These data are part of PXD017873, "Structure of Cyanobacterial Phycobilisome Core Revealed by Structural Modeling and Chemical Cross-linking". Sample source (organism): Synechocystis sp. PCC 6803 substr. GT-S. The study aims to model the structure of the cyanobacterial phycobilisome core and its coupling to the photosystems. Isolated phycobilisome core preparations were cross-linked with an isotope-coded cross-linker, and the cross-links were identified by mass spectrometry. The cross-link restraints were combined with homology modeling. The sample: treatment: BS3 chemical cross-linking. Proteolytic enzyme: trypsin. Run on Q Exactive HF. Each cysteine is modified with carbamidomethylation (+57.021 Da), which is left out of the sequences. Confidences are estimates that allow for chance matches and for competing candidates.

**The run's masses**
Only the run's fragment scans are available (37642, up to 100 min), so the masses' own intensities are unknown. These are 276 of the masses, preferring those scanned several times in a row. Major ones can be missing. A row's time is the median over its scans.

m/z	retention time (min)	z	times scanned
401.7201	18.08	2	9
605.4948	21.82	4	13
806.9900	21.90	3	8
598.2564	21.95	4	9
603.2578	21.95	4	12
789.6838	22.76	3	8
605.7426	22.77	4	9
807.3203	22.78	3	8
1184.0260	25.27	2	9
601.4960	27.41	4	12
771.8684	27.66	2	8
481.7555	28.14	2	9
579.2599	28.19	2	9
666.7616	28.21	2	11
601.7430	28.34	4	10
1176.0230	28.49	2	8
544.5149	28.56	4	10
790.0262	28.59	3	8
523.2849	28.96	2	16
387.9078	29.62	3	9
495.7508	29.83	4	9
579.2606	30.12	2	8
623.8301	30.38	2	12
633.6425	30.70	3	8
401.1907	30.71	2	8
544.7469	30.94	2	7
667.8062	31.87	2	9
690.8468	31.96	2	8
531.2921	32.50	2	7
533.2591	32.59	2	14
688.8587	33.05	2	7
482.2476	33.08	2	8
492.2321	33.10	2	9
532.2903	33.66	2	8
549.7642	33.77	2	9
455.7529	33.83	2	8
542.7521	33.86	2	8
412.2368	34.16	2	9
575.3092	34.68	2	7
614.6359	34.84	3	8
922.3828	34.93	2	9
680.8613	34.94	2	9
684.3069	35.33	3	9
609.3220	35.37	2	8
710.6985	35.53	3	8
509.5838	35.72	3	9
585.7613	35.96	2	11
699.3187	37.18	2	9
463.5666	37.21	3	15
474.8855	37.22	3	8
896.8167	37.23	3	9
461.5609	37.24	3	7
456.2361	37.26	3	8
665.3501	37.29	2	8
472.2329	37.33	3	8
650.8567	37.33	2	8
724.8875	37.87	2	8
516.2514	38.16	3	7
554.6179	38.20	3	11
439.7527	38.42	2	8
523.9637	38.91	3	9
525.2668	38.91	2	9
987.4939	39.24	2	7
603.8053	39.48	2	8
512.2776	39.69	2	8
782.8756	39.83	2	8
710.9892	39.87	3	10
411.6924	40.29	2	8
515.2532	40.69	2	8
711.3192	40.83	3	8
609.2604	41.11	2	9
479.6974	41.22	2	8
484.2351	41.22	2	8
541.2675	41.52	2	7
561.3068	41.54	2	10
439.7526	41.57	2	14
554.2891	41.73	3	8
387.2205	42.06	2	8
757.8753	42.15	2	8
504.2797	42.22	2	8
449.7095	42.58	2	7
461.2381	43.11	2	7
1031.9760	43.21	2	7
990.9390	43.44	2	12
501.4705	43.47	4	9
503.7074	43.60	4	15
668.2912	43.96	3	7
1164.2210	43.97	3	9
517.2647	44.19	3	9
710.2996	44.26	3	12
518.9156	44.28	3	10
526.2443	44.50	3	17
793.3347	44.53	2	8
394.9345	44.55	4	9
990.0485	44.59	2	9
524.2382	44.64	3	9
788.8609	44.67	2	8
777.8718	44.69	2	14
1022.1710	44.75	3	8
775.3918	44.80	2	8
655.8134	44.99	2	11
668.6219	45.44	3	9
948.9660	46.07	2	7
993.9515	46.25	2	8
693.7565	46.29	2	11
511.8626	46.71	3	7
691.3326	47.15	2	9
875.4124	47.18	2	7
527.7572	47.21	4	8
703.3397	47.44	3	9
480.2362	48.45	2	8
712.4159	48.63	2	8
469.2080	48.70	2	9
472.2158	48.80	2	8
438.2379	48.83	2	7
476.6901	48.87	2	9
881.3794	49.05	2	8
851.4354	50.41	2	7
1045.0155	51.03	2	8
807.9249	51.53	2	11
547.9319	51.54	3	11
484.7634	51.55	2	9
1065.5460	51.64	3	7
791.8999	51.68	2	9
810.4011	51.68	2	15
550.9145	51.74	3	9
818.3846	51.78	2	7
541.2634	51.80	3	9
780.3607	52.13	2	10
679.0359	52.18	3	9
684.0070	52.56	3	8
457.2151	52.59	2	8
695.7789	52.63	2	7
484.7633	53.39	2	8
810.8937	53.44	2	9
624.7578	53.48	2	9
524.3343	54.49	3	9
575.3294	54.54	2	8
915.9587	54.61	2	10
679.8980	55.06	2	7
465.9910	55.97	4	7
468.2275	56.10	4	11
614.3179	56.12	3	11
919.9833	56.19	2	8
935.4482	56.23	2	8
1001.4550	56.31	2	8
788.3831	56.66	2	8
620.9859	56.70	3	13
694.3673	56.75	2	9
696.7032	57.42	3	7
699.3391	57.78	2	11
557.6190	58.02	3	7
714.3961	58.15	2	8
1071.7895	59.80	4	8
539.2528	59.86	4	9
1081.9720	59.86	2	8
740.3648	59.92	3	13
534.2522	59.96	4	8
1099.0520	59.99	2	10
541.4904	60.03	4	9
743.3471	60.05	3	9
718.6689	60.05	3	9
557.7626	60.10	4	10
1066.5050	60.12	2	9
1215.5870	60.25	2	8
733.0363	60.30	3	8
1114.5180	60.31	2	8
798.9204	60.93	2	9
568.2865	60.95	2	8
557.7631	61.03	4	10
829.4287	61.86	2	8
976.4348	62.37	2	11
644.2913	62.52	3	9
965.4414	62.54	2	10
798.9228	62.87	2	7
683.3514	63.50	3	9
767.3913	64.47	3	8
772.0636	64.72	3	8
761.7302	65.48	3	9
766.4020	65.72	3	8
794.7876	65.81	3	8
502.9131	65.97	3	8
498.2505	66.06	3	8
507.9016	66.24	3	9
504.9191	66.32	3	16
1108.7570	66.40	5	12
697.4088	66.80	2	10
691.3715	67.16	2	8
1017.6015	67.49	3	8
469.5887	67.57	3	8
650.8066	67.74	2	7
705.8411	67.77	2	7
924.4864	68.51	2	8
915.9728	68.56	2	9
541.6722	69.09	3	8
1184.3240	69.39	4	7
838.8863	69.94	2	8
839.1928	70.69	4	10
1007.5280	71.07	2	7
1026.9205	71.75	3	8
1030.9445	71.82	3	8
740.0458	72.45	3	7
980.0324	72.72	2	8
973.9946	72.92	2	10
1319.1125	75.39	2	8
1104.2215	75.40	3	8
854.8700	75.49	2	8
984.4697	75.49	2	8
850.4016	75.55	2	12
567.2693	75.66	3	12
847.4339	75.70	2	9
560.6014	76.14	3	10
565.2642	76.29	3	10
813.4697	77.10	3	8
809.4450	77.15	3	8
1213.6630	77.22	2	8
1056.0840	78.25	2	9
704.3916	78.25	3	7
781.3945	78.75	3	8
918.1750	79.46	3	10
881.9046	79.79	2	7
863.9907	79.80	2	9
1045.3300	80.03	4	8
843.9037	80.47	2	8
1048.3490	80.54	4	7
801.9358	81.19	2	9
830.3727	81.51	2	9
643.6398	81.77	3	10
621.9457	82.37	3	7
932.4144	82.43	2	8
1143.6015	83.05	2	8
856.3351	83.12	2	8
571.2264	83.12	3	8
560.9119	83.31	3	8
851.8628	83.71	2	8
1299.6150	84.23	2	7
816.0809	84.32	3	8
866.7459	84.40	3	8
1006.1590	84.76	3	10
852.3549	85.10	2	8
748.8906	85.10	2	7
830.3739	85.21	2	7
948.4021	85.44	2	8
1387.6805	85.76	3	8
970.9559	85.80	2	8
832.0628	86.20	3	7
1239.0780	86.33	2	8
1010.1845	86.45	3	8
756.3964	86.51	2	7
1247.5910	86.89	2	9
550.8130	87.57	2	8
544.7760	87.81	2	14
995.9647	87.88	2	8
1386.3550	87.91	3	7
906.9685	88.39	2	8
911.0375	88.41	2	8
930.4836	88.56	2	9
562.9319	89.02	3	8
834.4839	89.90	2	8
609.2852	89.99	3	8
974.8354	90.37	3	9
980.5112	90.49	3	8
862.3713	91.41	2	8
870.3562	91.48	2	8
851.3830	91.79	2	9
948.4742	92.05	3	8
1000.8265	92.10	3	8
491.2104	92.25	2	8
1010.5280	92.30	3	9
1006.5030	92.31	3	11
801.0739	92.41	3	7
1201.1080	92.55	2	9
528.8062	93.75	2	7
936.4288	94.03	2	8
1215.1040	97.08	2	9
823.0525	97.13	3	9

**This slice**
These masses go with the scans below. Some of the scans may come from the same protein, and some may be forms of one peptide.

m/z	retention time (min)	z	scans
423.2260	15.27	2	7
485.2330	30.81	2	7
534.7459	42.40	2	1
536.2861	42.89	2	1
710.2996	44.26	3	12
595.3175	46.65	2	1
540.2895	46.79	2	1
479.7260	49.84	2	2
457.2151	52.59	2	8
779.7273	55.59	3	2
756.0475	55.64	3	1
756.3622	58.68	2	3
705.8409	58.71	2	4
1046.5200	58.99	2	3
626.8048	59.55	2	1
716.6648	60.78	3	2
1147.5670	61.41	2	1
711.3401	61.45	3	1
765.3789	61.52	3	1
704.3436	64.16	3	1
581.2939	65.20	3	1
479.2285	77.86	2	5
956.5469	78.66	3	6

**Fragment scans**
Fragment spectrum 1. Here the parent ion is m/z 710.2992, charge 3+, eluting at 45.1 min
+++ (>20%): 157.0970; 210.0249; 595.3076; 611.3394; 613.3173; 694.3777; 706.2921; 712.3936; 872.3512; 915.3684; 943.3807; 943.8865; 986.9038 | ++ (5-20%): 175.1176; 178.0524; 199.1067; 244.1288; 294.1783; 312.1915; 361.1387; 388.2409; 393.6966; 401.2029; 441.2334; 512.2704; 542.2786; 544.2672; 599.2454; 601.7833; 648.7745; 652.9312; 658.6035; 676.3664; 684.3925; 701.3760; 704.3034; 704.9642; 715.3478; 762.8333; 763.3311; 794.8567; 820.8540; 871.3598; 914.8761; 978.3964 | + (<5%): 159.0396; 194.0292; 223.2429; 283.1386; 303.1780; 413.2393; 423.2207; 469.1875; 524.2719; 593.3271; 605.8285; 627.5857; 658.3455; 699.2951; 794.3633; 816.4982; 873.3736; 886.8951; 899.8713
First choice: unknown

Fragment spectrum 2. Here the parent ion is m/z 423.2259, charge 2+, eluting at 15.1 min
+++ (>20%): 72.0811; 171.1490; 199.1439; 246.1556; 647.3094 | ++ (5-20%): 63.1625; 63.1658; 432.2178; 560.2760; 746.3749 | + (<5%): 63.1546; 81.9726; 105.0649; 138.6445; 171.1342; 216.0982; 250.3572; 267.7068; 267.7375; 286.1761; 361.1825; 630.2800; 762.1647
First choice: VVSQADAR - 99%
What each peak is: V immonium 72.0811 | a2+ 171.1490 | b2+ 199.1439 | SQ internal 216.0982 | y2+ 246.1556 | b3+ 286.1761 | y3+ 361.1825 | y4+ 432.2178 | y5+ 560.2760 | y6-NH3+ 630.2800 | y6+ 647.3094 | y7+ 746.3749

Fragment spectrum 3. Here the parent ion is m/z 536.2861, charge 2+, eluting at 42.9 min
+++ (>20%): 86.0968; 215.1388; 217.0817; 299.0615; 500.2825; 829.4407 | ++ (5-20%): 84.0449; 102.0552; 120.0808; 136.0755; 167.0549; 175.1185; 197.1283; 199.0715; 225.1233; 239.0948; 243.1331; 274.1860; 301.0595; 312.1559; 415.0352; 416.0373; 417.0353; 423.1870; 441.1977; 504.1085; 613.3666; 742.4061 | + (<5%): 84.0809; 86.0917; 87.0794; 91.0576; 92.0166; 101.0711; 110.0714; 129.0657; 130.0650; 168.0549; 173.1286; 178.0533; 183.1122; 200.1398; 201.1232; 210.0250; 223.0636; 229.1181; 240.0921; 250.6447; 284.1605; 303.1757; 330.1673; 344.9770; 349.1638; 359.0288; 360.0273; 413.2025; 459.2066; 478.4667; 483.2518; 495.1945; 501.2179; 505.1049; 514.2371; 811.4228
First choice: ELSEIPEVR - 99%
What each peak is: E-H2O immonium 84.0449 | L/I immonium 86.0968 | a1+ 102.0552 | LS-CO internal 173.1286 | y1+ 175.1185 | LS-H2O internal 183.1122 | SE-H2O internal 199.0715 | LS internal 201.1232 | a2+ 215.1388 | SE internal 217.0817 | b2-H2O+ 225.1233 | EV internal 229.1181 | b2+ 243.1331 | y4++ 250.6447 | y2+ 274.1860 | b3-H2O+ 312.1559 | b3+ 330.1673 | b4-H2O+ 441.1977 | b4+ 459.2066 | y4-NH3+ 483.2518 | y4+ 500.2825 | y5+ 613.3666 | y6+ 742.4061 | y7-H2O+ 811.4228 | y7+ 829.4407

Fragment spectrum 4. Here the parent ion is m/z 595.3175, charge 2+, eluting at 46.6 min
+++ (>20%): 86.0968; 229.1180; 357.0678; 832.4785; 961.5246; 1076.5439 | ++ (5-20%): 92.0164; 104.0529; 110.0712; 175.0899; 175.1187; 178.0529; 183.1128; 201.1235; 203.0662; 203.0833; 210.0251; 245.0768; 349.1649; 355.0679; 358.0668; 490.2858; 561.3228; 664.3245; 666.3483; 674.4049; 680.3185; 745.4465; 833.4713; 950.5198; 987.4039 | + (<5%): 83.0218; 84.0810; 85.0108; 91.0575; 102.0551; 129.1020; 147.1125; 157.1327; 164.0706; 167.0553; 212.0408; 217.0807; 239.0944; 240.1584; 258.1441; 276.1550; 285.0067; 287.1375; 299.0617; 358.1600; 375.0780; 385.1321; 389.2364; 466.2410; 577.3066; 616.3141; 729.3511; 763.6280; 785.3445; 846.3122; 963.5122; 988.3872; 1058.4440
First choice: IDESALATIEK - 99%
What each peak is: K-NH3 immonium 84.0810 | L/I immonium 86.0968 | E immonium 102.0551 | y1-H2O+ 129.1020 | y1+ 147.1125 | a2+ 201.1235 | ES internal 217.0807 | b2+ 229.1180 | DE internal 245.0768 | y2-H2O+ 258.1441 | y2+ 276.1550 | b3+ 358.1600 | y3+ 389.2364 | y4+ 490.2858 | y5+ 561.3228 | y6+ 674.4049 | y7+ 745.4465 | y8+ 832.4785 | y9+ 961.5246 | y10+ 1076.5439

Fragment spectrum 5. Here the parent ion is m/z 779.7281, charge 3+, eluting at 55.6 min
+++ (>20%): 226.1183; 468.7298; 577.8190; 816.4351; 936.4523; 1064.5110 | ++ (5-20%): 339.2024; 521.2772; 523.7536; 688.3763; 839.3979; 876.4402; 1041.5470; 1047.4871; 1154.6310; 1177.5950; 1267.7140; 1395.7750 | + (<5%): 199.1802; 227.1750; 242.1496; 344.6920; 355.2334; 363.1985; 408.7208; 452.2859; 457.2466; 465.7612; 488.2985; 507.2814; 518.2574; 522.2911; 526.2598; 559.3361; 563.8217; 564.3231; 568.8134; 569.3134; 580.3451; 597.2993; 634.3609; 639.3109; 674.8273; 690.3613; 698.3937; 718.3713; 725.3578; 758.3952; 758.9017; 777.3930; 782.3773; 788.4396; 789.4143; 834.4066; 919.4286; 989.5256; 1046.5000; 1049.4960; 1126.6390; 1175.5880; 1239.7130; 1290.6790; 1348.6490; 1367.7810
First choice: ARGEYLSGSQLDALSATVAEGNK - 90%
What each peak is: y5+ 518.2574 | b12++ 639.3109 | b13++ 674.8273 | b6+ 690.3613 | y7+ 718.3713 | b7+ 777.3930 | y8+ 789.4143 | b8+ 834.4066 | y9+ 876.4402 | y10+ 989.5256 | b10+ 1049.4960 | y12+ 1175.5880 | b13+ 1348.6490

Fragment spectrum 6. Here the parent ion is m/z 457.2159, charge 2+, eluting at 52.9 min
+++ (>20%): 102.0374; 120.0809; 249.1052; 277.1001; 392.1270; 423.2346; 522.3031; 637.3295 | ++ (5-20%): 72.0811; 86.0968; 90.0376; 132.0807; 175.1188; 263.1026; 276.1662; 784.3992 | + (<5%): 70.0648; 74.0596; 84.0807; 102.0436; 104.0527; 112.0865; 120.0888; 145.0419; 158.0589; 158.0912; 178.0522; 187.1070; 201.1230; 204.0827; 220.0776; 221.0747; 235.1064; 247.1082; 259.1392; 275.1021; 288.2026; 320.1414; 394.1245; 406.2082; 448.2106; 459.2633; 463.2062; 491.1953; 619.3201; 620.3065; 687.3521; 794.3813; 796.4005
First choice: no reliable match

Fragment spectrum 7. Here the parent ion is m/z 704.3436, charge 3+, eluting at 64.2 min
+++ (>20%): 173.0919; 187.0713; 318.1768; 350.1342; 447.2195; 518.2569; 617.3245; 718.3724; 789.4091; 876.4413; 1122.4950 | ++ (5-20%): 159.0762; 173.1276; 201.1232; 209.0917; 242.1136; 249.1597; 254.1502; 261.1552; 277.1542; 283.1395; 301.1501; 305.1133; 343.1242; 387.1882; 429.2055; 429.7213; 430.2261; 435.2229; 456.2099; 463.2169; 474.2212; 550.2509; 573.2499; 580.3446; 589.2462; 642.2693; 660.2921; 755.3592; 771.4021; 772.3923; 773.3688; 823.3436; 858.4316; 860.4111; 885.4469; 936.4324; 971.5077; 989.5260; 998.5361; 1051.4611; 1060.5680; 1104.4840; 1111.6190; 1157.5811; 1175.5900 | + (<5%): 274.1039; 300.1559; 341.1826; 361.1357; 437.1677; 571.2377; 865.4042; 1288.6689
Against scan 5, the neutral mass is about 226.15 Da lighter. The peaks in common include scan 5's y5+, y7+, y8+, y9+, y10+ and y12+. Shifted by that mass: scan 5's b10+ to 823.3436 (b8+ here), b13+ to 1122.4950 (b11+ here).
First choice: GEYLSGSQ(+0.98)LDALSATVAEGNK - 95%
What each peak is: a2+ 159.0762 | AT internal 173.0919 | LS-CO internal 173.1276 | b2+ 187.0713 | LS internal 201.1232 | YL-CO internal 249.1597 | y2+ 261.1552 | GSQ(+0.98) internal 274.1039 | YL internal 277.1542 | LDA internal 300.1559 | y3-NH3+ 301.1501 | y3+ 318.1768 | b3+ 350.1342 | SGSQ(+0.98) internal 361.1357 | GSQ(+0.98)L internal 387.1882 | y4-H2O+ 429.2055 | y9-H2O++ 429.7213 | a4+ 435.2229 | y4+ 447.2195 | b4+ 463.2169 | y5+ 518.2569 | b5+ 550.2509 | y6+ 617.3245 | y7+ 718.3724 | y8-H2O+ 771.4021 | y8+ 789.4091 | b8+ 823.3436 | y9-H2O+ 858.4316 | y9+ 876.4413 | b9+ 936.4324 | y10-H2O+ 971.5077 | y10+ 989.5260 | b10+ 1051.4611 | y11+ 1060.5680 | b11-H2O+ 1104.4840 | b11+ 1122.4950 | y12-H2O+ 1157.5811 | y12+ 1175.5900 | y13+ 1288.6689

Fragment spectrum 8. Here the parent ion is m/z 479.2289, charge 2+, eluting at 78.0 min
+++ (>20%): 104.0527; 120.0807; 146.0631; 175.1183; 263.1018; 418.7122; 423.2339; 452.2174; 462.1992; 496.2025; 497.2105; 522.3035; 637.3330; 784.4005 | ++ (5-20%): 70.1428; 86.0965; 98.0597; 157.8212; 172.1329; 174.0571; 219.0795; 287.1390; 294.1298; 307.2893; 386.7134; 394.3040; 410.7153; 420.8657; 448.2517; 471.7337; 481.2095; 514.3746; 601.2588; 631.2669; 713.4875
First choice: (+42.01)-MFDVFTR - 99%
What each peak is: M immonium 104.0527 | F immonium 120.0807 | a1+ 146.0631 | b1+ 174.0571 | y1+ 175.1183 | FD internal 263.1018 | y3+ 423.2339 | y4+ 522.3035 | y5+ 637.3330 | y6+ 784.4005

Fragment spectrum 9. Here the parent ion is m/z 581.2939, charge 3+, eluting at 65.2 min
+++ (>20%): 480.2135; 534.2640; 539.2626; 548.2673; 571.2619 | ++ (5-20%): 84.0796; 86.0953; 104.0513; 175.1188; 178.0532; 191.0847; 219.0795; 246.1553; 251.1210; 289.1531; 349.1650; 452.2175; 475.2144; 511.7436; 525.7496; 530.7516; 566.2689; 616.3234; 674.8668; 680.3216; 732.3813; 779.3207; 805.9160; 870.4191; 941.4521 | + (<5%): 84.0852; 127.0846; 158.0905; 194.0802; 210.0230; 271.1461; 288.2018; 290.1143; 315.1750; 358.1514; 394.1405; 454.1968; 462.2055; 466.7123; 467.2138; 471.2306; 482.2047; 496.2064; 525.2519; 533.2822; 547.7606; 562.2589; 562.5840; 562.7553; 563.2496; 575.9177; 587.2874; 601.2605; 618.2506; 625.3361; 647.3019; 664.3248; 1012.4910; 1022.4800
First choice: MFDVFTRVVSQADAR - 99%
What each peak is: M immonium 104.0513 | y1-NH3+ 158.0905 | y1+ 175.1188 | y2+ 246.1553 | a2+ 251.1210 | b3+ 394.1405 | y11-H2O++ 616.3234 | y11++ 625.3361 | y6+ 647.3019 | y12++ 674.8668 | y13++ 732.3813 | y14++ 805.9160

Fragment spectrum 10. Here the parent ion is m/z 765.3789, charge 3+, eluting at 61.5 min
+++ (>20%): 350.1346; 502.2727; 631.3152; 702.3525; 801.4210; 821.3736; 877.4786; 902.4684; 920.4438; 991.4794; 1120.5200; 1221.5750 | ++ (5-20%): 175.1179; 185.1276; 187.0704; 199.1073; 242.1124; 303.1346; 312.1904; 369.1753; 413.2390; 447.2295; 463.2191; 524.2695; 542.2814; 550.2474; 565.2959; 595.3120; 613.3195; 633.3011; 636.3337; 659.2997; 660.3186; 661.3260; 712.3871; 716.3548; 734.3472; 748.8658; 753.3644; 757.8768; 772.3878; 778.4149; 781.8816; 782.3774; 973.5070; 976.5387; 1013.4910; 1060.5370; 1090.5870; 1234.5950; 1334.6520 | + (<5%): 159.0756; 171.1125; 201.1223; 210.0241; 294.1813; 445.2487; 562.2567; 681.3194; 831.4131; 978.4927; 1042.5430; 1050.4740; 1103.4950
Compared with scan 7, the neutral mass is about 183.11 Da heavier. Recurring here: that scan's b2+, b3+, b4+ and b5+.
First choice: GEYLSGSQLDALSATVAEGNK(+27.99)R - 90%
What each peak is: a2+ 159.0756 | y1+ 175.1179 | b2+ 187.0704 | b3+ 350.1346 | LDAL internal 413.2390 | y3+ 445.2487 | b4+ 463.2191 | y4+ 502.2727 | b5+ 550.2474 | y5+ 631.3152 | y6+ 702.3525 | y7+ 801.4210 | y8+ 902.4684 | y9+ 973.5070 | b10+ 1050.4740 | y10+ 1060.5370 | b11-H2O+ 1103.4950 | b12+ 1234.5950

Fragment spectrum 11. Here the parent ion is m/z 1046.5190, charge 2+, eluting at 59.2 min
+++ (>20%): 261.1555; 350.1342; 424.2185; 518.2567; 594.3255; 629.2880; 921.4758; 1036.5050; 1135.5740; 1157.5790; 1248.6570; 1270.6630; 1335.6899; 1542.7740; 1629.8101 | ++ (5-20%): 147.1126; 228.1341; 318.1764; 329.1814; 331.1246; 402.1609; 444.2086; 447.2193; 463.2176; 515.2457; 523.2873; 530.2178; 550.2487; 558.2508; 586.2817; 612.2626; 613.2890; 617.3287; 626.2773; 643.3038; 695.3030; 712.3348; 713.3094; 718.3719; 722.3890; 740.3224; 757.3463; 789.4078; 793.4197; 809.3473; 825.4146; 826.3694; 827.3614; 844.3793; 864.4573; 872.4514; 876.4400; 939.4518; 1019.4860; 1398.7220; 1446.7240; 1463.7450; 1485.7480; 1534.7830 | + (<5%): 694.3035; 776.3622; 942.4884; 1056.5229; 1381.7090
Relative to scan 7, this peptide measures about 18.99 Da lighter. The peaks in common include that scan's y2+, y3+, y4+, y5+, y6+, y7+, y8+ and y9+.
First choice: GEYLSGSQLD(-18.01)ALSATVAEGNK - 85%
What each peak is: y1+ 147.1126 | y2+ 261.1555 | y3+ 318.1764 | SQL internal 329.1814 | b3+ 350.1342 | y4+ 447.2193 | b4+ 463.2176 | y5+ 518.2567 | b5+ 550.2487 | y6+ 617.3287 | b7+ 694.3035 | y7+ 718.3719 | y8+ 789.4078 | y9+ 876.4400 | y12+ 1157.5790 | y13+ 1270.6630 | y14+ 1398.7220 | y15+ 1485.7480 | y16+ 1542.7740 | y17+ 1629.8101

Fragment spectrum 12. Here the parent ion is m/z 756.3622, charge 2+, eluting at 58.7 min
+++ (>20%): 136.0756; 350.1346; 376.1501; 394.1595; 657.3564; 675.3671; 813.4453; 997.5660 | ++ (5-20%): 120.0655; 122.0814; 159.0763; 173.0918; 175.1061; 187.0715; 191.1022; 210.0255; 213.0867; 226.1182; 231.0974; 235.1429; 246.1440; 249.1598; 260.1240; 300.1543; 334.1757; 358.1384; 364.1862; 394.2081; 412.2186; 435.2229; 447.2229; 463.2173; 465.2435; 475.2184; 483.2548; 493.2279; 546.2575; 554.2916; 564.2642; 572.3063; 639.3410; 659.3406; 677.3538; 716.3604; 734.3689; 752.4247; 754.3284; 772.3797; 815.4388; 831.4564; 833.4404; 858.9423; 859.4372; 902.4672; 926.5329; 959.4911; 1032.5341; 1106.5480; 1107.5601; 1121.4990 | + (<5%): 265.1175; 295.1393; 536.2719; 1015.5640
Relative to scan 7, this peptide measures about 599.30 Da lighter. Shared peaks include that scan's b2+, b3+ and b4+.
First choice: GEYLSGSQLDALSAT - 80%
What each peak is: y1+ 120.0655 | Y immonium 136.0756 | a2+ 159.0763 | y2-H2O+ 173.0918 | b2+ 187.0715 | y2+ 191.1022 | y3-H2O+ 260.1240 | LDA internal 300.1543 | b3+ 350.1346 | YLS internal 364.1862 | a4+ 435.2229 | b4+ 463.2173 | EYLS internal 493.2279 | b11+ 1121.4990

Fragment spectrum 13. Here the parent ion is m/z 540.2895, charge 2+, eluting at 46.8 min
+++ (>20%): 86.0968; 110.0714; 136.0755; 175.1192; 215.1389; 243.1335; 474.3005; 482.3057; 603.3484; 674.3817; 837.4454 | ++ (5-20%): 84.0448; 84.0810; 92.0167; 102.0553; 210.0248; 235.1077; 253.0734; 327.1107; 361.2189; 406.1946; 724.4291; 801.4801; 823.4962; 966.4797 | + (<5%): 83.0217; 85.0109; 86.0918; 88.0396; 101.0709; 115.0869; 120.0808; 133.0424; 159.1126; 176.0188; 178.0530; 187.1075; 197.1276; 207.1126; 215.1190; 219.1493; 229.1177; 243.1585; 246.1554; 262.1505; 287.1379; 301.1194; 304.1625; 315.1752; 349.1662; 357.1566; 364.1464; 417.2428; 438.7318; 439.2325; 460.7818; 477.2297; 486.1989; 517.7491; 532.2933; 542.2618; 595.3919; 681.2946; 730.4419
First choice: LEYAELVSR - 99%
What each peak is: E-H2O immonium 84.0448 | L/I immonium 86.0968 | E immonium 102.0553 | Y immonium 136.0755 | VS-CO internal 159.1126 | y1+ 175.1192 | VS internal 187.1075 | YA-CO internal 207.1126 | a2+ 215.1389 | YA internal 235.1077 | b2+ 243.1335 | y2+ 262.1505 | y3+ 361.2189 | b3+ 406.1946 | y4+ 474.3005 | b4+ 477.2297 | y5+ 603.3484 | y6+ 674.3817 | y7+ 837.4454 | y8+ 966.4797

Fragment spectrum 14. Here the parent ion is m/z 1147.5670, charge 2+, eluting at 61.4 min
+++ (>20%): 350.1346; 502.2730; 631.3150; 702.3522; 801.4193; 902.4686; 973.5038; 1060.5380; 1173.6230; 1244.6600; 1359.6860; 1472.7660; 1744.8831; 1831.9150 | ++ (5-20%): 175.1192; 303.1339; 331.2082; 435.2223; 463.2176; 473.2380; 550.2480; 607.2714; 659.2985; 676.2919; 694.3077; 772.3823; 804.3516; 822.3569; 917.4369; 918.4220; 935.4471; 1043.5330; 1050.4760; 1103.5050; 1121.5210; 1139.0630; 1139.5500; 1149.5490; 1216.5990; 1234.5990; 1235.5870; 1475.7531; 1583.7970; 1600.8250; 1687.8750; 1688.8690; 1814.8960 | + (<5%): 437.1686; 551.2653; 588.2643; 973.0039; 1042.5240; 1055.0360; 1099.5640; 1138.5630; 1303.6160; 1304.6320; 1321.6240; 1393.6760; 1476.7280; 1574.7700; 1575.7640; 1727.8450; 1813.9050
Same neutral mass as scan 10, at another charge and at about the same time. Shared peaks include scan 10's y1+, y4+, y5+, y6+, y7+, y8+, y9+ and y10+.
First choice: GEYLSGSQLDALSATVAEGNK(+27.99)R - 90%
What each peak is: y1+ 175.1192 | y2+ 331.2082 | b3+ 350.1346 | a4+ 435.2223 | b4+ 463.2176 | y4+ 502.2730 | b5+ 550.2480 | b6+ 607.2714 | y5+ 631.3150 | b7-H2O+ 676.2919 | b7+ 694.3077 | y6+ 702.3522 | y7+ 801.4193 | b8-H2O+ 804.3516 | b8+ 822.3569 | y8+ 902.4686 | b9-H2O+ 917.4369 | b9-NH3+ 918.4220 | b9+ 935.4471 | y19++ 973.0039 | y9+ 973.5038 | y10-H2O+ 1042.5240 | y10-H2O+ isotope 1043.5330 | b10+ 1050.4760 | y10+ 1060.5380 | b11-H2O+ 1103.5050 | b11+ 1121.5210 | p-H2O++ 1138.5630 | p-NH3++ 1139.0630 | y11+ 1173.6230 | b12+ 1234.5990 | y12+ 1244.6600 | b13-H2O+ 1303.6160 | b13+ 1321.6240 | y13+ 1359.6860 | y14+ 1472.7660 | b16-H2O+ 1574.7700 | b16-NH3+ 1575.7640 | y15-NH3+ 1583.7970 | y15+ 1600.8250 | y16+ 1687.8750 | y16+ isotope 1688.8690 | y17-NH3+ 1727.8450 | y17+ 1744.8831 | y18-H2O+ 1813.9050 | y18-NH3+ 1814.8960 | y18+ 1831.9150

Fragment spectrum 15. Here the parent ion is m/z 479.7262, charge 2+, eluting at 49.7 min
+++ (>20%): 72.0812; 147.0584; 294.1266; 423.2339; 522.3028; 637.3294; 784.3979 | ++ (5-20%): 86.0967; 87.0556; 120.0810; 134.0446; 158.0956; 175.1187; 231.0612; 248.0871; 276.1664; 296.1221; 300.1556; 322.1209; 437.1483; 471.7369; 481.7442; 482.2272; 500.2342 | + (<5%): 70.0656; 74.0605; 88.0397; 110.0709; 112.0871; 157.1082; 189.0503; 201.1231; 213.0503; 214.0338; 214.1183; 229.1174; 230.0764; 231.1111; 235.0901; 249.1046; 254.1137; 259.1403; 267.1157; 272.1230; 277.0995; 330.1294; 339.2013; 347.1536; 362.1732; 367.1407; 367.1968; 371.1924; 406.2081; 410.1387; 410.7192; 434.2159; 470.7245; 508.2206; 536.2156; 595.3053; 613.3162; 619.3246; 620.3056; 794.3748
Against scan 8, this peptide measures about 0.99 Da heavier. Recurring here: scan 8's y1+, y3+, y4+, y5+ and y6+.
First choice: (+43.01)-MFDVFTR - 85%
What each peak is: V immonium 72.0812 | T immonium 74.0605 | D immonium 88.0397 | R-NH3 immonium 112.0871 | F immonium 120.0810 | a1+ 147.0584 | y1-H2O+ 157.1082 | y1+ 175.1187 | y2-NH3+ 259.1403 | y2+ 276.1664 | a2+ 294.1266 | b2+ 322.1209 | FDV internal 362.1732 | y3-NH3+ 406.2081 | y3+ 423.2339 | b3+ 437.1483 | p-H2O++ 470.7245 | a4+ 508.2206 | y4+ 522.3028 | b4+ 536.2156 | y5-H2O+ 619.3246 | y5-NH3+ 620.3056 | y5+ 637.3294 | y6+ 784.3979

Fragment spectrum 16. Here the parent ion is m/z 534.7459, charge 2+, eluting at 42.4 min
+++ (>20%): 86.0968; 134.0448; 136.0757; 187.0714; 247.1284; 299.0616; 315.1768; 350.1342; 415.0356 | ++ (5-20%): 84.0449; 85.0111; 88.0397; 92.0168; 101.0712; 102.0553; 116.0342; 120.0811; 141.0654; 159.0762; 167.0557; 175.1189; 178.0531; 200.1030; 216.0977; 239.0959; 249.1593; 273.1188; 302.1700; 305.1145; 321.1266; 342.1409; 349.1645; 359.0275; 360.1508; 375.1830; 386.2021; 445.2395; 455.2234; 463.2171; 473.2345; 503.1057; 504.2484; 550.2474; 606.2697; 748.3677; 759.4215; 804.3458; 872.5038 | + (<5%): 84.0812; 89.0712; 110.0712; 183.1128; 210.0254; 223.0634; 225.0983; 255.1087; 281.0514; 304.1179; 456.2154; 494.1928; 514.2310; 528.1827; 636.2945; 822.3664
Compared with scan 11, this peptide measures about 1023.55 Da lighter. Shared peaks include that scan's b3+, b4+ and b5+. Moved by the same mass: that scan's y14+ to 375.1830 (y3+ here), y17+ to 606.2697 (y6+ here).
First choice: GEYLSGSQLD - 99%
What each peak is: E-H2O immonium 84.0449 | L/I immonium 86.0968 | D immonium 88.0397 | Q immonium 101.0712 | E immonium 102.0553 | y1-H2O+ 116.0342 | y1+ 134.0448 | Y immonium 136.0757 | a2+ 159.0762 | b2+ 187.0714 | SQ internal 216.0977 | y2+ 247.1284 | GSQ-H2O internal 255.1087 | GSQ internal 273.1188 | b3+ 350.1342 | SGSQ internal 360.1508 | y3+ 375.1830 | GSQL internal 386.2021 | b4+ 463.2171 | b5+ 550.2474 | y6+ 606.2697 | b8-H2O+ 804.3458 | b8+ 822.3664

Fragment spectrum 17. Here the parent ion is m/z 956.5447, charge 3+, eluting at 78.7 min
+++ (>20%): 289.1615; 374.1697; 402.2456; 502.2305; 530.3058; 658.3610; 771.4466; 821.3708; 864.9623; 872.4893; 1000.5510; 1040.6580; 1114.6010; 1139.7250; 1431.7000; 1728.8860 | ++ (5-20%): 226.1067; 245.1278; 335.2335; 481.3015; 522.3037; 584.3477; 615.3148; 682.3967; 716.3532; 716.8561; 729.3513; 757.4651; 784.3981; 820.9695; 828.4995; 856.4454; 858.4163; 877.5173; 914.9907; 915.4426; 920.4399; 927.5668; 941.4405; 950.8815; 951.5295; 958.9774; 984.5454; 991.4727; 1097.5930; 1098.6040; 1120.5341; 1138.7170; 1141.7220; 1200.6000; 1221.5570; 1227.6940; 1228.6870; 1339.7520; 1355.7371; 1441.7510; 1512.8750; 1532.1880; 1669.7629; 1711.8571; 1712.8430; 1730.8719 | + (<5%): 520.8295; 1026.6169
First choice: no reliable match

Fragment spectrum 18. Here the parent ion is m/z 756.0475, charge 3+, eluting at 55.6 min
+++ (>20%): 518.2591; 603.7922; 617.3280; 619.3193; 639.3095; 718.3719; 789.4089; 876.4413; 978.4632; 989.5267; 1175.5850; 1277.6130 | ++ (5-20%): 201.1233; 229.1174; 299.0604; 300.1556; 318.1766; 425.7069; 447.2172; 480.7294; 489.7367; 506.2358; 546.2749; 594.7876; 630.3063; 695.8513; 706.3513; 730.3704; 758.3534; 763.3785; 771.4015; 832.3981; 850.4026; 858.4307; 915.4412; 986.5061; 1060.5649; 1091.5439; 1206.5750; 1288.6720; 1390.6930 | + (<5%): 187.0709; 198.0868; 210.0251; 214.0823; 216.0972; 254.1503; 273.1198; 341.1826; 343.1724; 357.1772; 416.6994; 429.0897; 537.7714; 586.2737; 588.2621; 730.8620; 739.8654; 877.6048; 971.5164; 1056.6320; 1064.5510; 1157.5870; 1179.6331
Relative to scan 5, this peptide measures about 71.04 Da lighter. Recurring here: scan 5's y5+, y7+, y8+, y9+, y10+ and y12+. Shifted by that mass, divided by the ion's charge: scan 5's b6+ to 619.3193 (b5+ here), b7+ to 706.3513 (b6+ here), b8+ to 763.3785 (b7+ here), b10+ to 978.4632 (b9+ here), b12++ to 603.7922 (b11++ here).
First choice: RGEYLSGSQLDALSATVAEGNK - 99%
What each peak is: GE internal 187.0709 | SQ-H2O internal 198.0868 | LS internal 201.1233 | SQ internal 216.0972 | LD internal 229.1174 | GSQ internal 273.1198 | LDA internal 300.1556 | y3+ 318.1766 | b3+ 343.1724 | QLD internal 357.1772 | b8-H2O++ 416.6994 | b8++ 425.7069 | y4+ 447.2172 | b9-H2O++ 480.7294 | b9++ 489.7367 | b4+ 506.2358 | y5+ 518.2591 | b10++ 546.2749 | b11-H2O++ 594.7876 | b11++ 603.7922 | y6+ 617.3280 | b5+ 619.3193 | b12-H2O++ 630.3063 | b12++ 639.3095 | b13++ 695.8513 | b6+ 706.3513 | y7+ 718.3719 | b7+ 763.3785 | y8-H2O+ 771.4015 | y8+ 789.4089 | b8-H2O+ 832.3981 | b8+ 850.4026 | y9-H2O+ 858.4307 | y9+ 876.4413 | y10-H2O+ 971.5164 | b9+ 978.4632 | y10+ 989.5267 | y11+ 1060.5649 | b10+ 1091.5439 | y12-H2O+ 1157.5870 | y12+ 1175.5850 | b11+ 1206.5750 | b12+ 1277.6130 | y13+ 1288.6720 | b13+ 1390.6930

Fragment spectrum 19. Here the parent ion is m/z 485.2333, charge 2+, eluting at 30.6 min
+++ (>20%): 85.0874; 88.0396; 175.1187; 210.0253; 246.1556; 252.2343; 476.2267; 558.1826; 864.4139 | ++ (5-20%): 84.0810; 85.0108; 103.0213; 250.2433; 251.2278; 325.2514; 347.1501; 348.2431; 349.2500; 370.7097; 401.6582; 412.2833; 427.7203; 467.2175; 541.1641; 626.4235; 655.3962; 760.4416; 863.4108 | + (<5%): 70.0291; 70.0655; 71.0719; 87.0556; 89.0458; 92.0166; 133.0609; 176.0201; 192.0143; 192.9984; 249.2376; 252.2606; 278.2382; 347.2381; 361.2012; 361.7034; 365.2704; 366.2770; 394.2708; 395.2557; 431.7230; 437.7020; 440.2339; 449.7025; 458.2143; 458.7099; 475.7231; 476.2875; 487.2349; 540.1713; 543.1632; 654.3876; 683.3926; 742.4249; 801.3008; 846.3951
First choice: unidentified

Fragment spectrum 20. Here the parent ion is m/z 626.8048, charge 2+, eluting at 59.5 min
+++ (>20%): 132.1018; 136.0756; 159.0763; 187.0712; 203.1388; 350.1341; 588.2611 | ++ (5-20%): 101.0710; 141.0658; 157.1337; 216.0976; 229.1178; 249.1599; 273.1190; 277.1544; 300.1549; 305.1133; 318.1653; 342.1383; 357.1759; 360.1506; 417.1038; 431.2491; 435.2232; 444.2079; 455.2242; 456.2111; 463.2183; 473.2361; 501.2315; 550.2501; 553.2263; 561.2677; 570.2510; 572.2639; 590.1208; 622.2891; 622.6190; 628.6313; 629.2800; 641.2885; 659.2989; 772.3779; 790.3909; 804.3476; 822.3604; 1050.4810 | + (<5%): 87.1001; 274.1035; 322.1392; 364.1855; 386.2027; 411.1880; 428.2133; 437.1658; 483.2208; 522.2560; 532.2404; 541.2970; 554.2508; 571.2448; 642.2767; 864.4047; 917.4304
Compared with scan 16, the neutral mass is about 184.12 Da heavier. Recurring here: that scan's b2+, b3+, b4+, b5+ and b8+. Moved by the same mass: that scan's y1+ to 318.1653 (y3+ here), y2+ to 431.2491 (y4+ here), y6+ to 790.3909 (y8+ here).
First choice: GEYLSGSQLDAL - 99%
What each peak is: Q immonium 101.0710 | y1+ 132.1018 | Y immonium 136.0756 | a2+ 159.0763 | b2+ 187.0712 | y2+ 203.1388 | SQ internal 216.0976 | LD internal 229.1178 | YL-CO internal 249.1599 | GSQ internal 273.1190 | YL internal 277.1544 | y3-H2O+ 300.1549 | y3+ 318.1653 | a3+ 322.1392 | b3+ 350.1341 | QLD internal 357.1759 | SGSQ internal 360.1506 | YLS internal 364.1855 | GSQL internal 386.2027 | QLDA internal 428.2133 | y4+ 431.2491 | a4+ 435.2232 | SQLD internal 444.2079 | b4+ 463.2183 | a5+ 522.2560 | b5-H2O+ 532.2404 | y5-H2O+ 541.2970 | b5+ 550.2501 | y8-H2O+ 772.3779 | y8+ 790.3909 | b8-H2O+ 804.3476 | b8+ 822.3604 | b9-H2O+ 917.4304 | b10+ 1050.4810

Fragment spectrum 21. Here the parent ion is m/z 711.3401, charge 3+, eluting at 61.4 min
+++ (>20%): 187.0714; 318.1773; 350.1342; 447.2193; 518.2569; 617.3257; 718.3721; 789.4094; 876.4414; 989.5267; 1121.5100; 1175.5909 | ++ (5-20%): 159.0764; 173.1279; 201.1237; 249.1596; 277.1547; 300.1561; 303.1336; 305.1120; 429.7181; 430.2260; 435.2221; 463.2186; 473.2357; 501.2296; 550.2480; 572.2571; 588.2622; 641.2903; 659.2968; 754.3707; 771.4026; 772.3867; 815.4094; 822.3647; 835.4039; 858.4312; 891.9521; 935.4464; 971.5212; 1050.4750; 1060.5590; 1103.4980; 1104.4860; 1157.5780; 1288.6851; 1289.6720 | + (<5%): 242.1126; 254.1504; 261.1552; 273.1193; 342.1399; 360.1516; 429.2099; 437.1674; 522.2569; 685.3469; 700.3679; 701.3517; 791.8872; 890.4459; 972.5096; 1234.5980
Compared with scan 7, this peptide measures about 20.99 Da heavier. Shared peaks include scan 7's y4+, y5+, y6+, y7+, y8+, y9+, y10+ and y11+.
First choice: GEYLSGSQLDALSATVAEGNK with a sodium ion in place of a proton (+21.982 Da) (unlocalised) - 90%
What each peak is: a2+ 159.0764 | LS-CO internal 173.1279 | b2+ 187.0714 | LS internal 201.1237 | YL-CO internal 249.1596 | y2+ 261.1552 | GSQ internal 273.1193 | YL internal 277.1547 | VAE internal 300.1561 | y3+ 318.1773 | b3+ 350.1342 | SGSQ internal 360.1516 | y4-H2O+ 429.2099 | y9-H2O++ 429.7181 | a4+ 435.2221 | y4+ 447.2193 | b4+ 463.2186 | y5-NH3+ 501.2296 | y5+ 518.2569 | a5+ 522.2569 | b5+ 550.2480 | y6+ 617.3257 | y7-H2O+ 700.3679 | y7-NH3+ 701.3517 | y7+ 718.3721 | y15-H2O++ 754.3707 | y8-H2O+ 771.4026 | y8-NH3+ 772.3867 | y8+ 789.4094 | y16++ 791.8872 | b8+ 822.3647 | y17++ 835.4039 | y9-H2O+ 858.4312 | y9+ 876.4414 | y18++ 891.9521 | b9+ 935.4464 | y10-H2O+ 971.5212 | y10+ 989.5267 | y11+ 1060.5590

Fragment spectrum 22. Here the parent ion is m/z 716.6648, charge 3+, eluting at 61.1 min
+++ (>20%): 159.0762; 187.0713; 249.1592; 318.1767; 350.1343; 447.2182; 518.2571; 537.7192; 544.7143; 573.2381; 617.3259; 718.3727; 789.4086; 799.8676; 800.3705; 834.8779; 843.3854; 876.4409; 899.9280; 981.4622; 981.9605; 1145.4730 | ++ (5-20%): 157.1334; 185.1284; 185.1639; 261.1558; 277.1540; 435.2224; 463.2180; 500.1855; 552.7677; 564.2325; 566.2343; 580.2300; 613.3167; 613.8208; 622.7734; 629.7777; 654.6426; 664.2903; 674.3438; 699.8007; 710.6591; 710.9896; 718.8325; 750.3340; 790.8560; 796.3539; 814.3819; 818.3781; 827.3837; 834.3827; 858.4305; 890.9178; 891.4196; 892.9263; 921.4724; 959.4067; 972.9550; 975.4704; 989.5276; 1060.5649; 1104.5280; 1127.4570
Compared with scan 21, this peptide measures about 15.97 Da heavier. The peaks in common include scan 21's y4+, y5+, y6+, y7+, y8+, y9+, y10+ and y11+. Moved by the same mass, divided by the ion's charge: that scan's y16++ to 799.8676, y17++ to 843.3854, y18++ to 899.9280.
First choice: GEYLSGSQLDALSATVAEGNK with a potassium ion in place of a proton (+37.956 Da); the site is not settled - 90%
What each peak is: AL-CO internal 157.1334 | a2+ 159.0762 | AL internal 185.1284 | b2+ 187.0713 | YL-CO internal 249.1592 | y2+ 261.1558 | YL internal 277.1540 | y3+ 318.1767 | b3+ 350.1343 | a4+ 435.2224 | y4+ 447.2182 | b4+ 463.2180 | y5+ 518.2571 | y6+ 617.3259 | y19+++ 654.6426 | p-H2O+++ 710.6591 | p-NH3+++ 710.9896 | y7+ 718.3727 | y8+ 789.4086 | y16++ 799.8676 | y16++ isotope 800.3705 | y17-H2O++ 834.3827 | y17-NH3++ 834.8779 | y17++ 843.3854 | y9-H2O+ 858.4305 | y9+ 876.4409 | y18-H2O++ 890.9178 | y18-NH3++ 891.4196 | y18++ 899.9280 | y19-NH3++ 972.9550 | y19++ 981.4622 | y19++ isotope 981.9605 | y10+ 989.5276 | y11+ 1060.5649

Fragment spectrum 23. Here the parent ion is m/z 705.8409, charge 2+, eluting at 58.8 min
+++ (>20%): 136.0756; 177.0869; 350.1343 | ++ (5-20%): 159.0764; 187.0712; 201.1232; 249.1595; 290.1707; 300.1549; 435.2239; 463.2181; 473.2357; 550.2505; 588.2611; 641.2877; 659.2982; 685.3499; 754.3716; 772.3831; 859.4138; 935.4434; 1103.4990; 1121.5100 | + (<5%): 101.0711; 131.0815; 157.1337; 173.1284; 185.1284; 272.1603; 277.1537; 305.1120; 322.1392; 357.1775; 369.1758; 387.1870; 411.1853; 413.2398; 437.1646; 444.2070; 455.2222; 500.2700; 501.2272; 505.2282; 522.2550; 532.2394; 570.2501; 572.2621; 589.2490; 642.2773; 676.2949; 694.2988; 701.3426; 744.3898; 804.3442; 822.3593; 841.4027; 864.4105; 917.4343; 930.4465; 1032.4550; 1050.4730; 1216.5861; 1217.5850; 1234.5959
Against scan 20, the neutral mass is about 158.07 Da heavier. Shared peaks include that scan's b2+, b3+, b4+, b5+, b8+ and b10+. Shifted by that mass: that scan's y1+ to 290.1707 (y3+ here).
First choice: GEYLSGSQLDALSA - 99%
What each peak is: Q immonium 101.0711 | Y immonium 136.0756 | AL-CO internal 157.1337 | a2+ 159.0764 | LS-CO internal 173.1284 | y2+ 177.0869 | AL internal 185.1284 | b2+ 187.0712 | LS internal 201.1232 | YL-CO internal 249.1595 | y3-H2O+ 272.1603 | YL internal 277.1537 | y3+ 290.1707 | LDA internal 300.1549 | a3+ 322.1392 | b3+ 350.1343 | QLD internal 357.1775 | DALS internal 387.1870 | LDAL internal 413.2398 | a4+ 435.2239 | SQLD internal 444.2070 | b4+ 463.2181 | a5+ 522.2550 | b5-H2O+ 532.2394 | b5+ 550.2505 | b7-H2O+ 676.2949 | b7+ 694.2988 | b8-H2O+ 804.3442 | b8+ 822.3593 | b9-H2O+ 917.4343 | y10-H2O+ 930.4465 | b9+ 935.4434 | b10-H2O+ 1032.4550 | b10+ 1050.4730 | b11-H2O+ 1103.4990 | b11+ 1121.5100 | b12-H2O+ 1216.5861 | b12-H2O+ isotope 1217.5850 | b12+ 1234.5959

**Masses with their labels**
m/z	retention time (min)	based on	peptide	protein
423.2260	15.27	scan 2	VVSQADAR	cpcB
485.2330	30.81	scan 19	unknown	-
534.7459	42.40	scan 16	GEYLSGSQLD	cpcB
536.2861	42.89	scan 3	ELSEIPEVR	Slr1097 protein (P72741)
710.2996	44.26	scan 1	unknown	-
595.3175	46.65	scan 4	IDESALATIEK	Slr1097 protein (P72741)
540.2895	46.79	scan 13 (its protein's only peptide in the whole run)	LEYAELVSR	nhaS1 (rests on one peptide)
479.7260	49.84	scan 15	(+43.01)-MFDVFTR	cpcB
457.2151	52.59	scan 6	unknown	-
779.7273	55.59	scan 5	ARGEYLSGSQLDALSATVAEGNK	cpcB
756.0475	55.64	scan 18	RGEYLSGSQLDALSATVAEGNK	cpcB
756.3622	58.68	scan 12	GEYLSGSQLDALSAT (uncertain)	cpcB, if the peptide is right
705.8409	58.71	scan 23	GEYLSGSQLDALSA	cpcB
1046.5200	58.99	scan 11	GEYLSGSQLD(-18.01)ALSATVAEGNK	cpcB
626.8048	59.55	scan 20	GEYLSGSQLDAL	cpcB
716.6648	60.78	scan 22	GEYLSGSQLDALSATVAEGNK and a potassium ion in place of a proton (+37.956 Da), position not fixed by the fragments	cpcB
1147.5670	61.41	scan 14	GEYLSGSQLDALSATVAEGNK(+27.99)R	cpcB
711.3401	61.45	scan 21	GEYLSGSQLDALSATVAEGNK and a sodium ion in place of a proton (+21.982 Da), position not fixed by the fragments	cpcB
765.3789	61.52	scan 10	GEYLSGSQLDALSATVAEGNK(+27.99)R	cpcB
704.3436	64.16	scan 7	GEYLSGSQ(+0.98)LDALSATVAEGNK	cpcB
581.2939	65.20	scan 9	MFDVFTRVVSQADAR	cpcB
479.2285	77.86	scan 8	(+42.01)-MFDVFTR	cpcB
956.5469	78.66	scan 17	unknown	-

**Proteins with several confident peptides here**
- Scans 2, 5, 7, 8, 9, 10, 11, 14, 15, 16, 18, 20, 21, 22 and 23: 10 peptides of C-phycocyanin beta subunit (cpcB, Q54714). These scans cover residues 1-37 of its 172 residues. Scan 12 may belong here too.
- Scans 3 and 4: 2 peptides of Slr1097 protein (slr1097, P72741). These scans cover residues 34-44 and 61-69 of its 163 residues.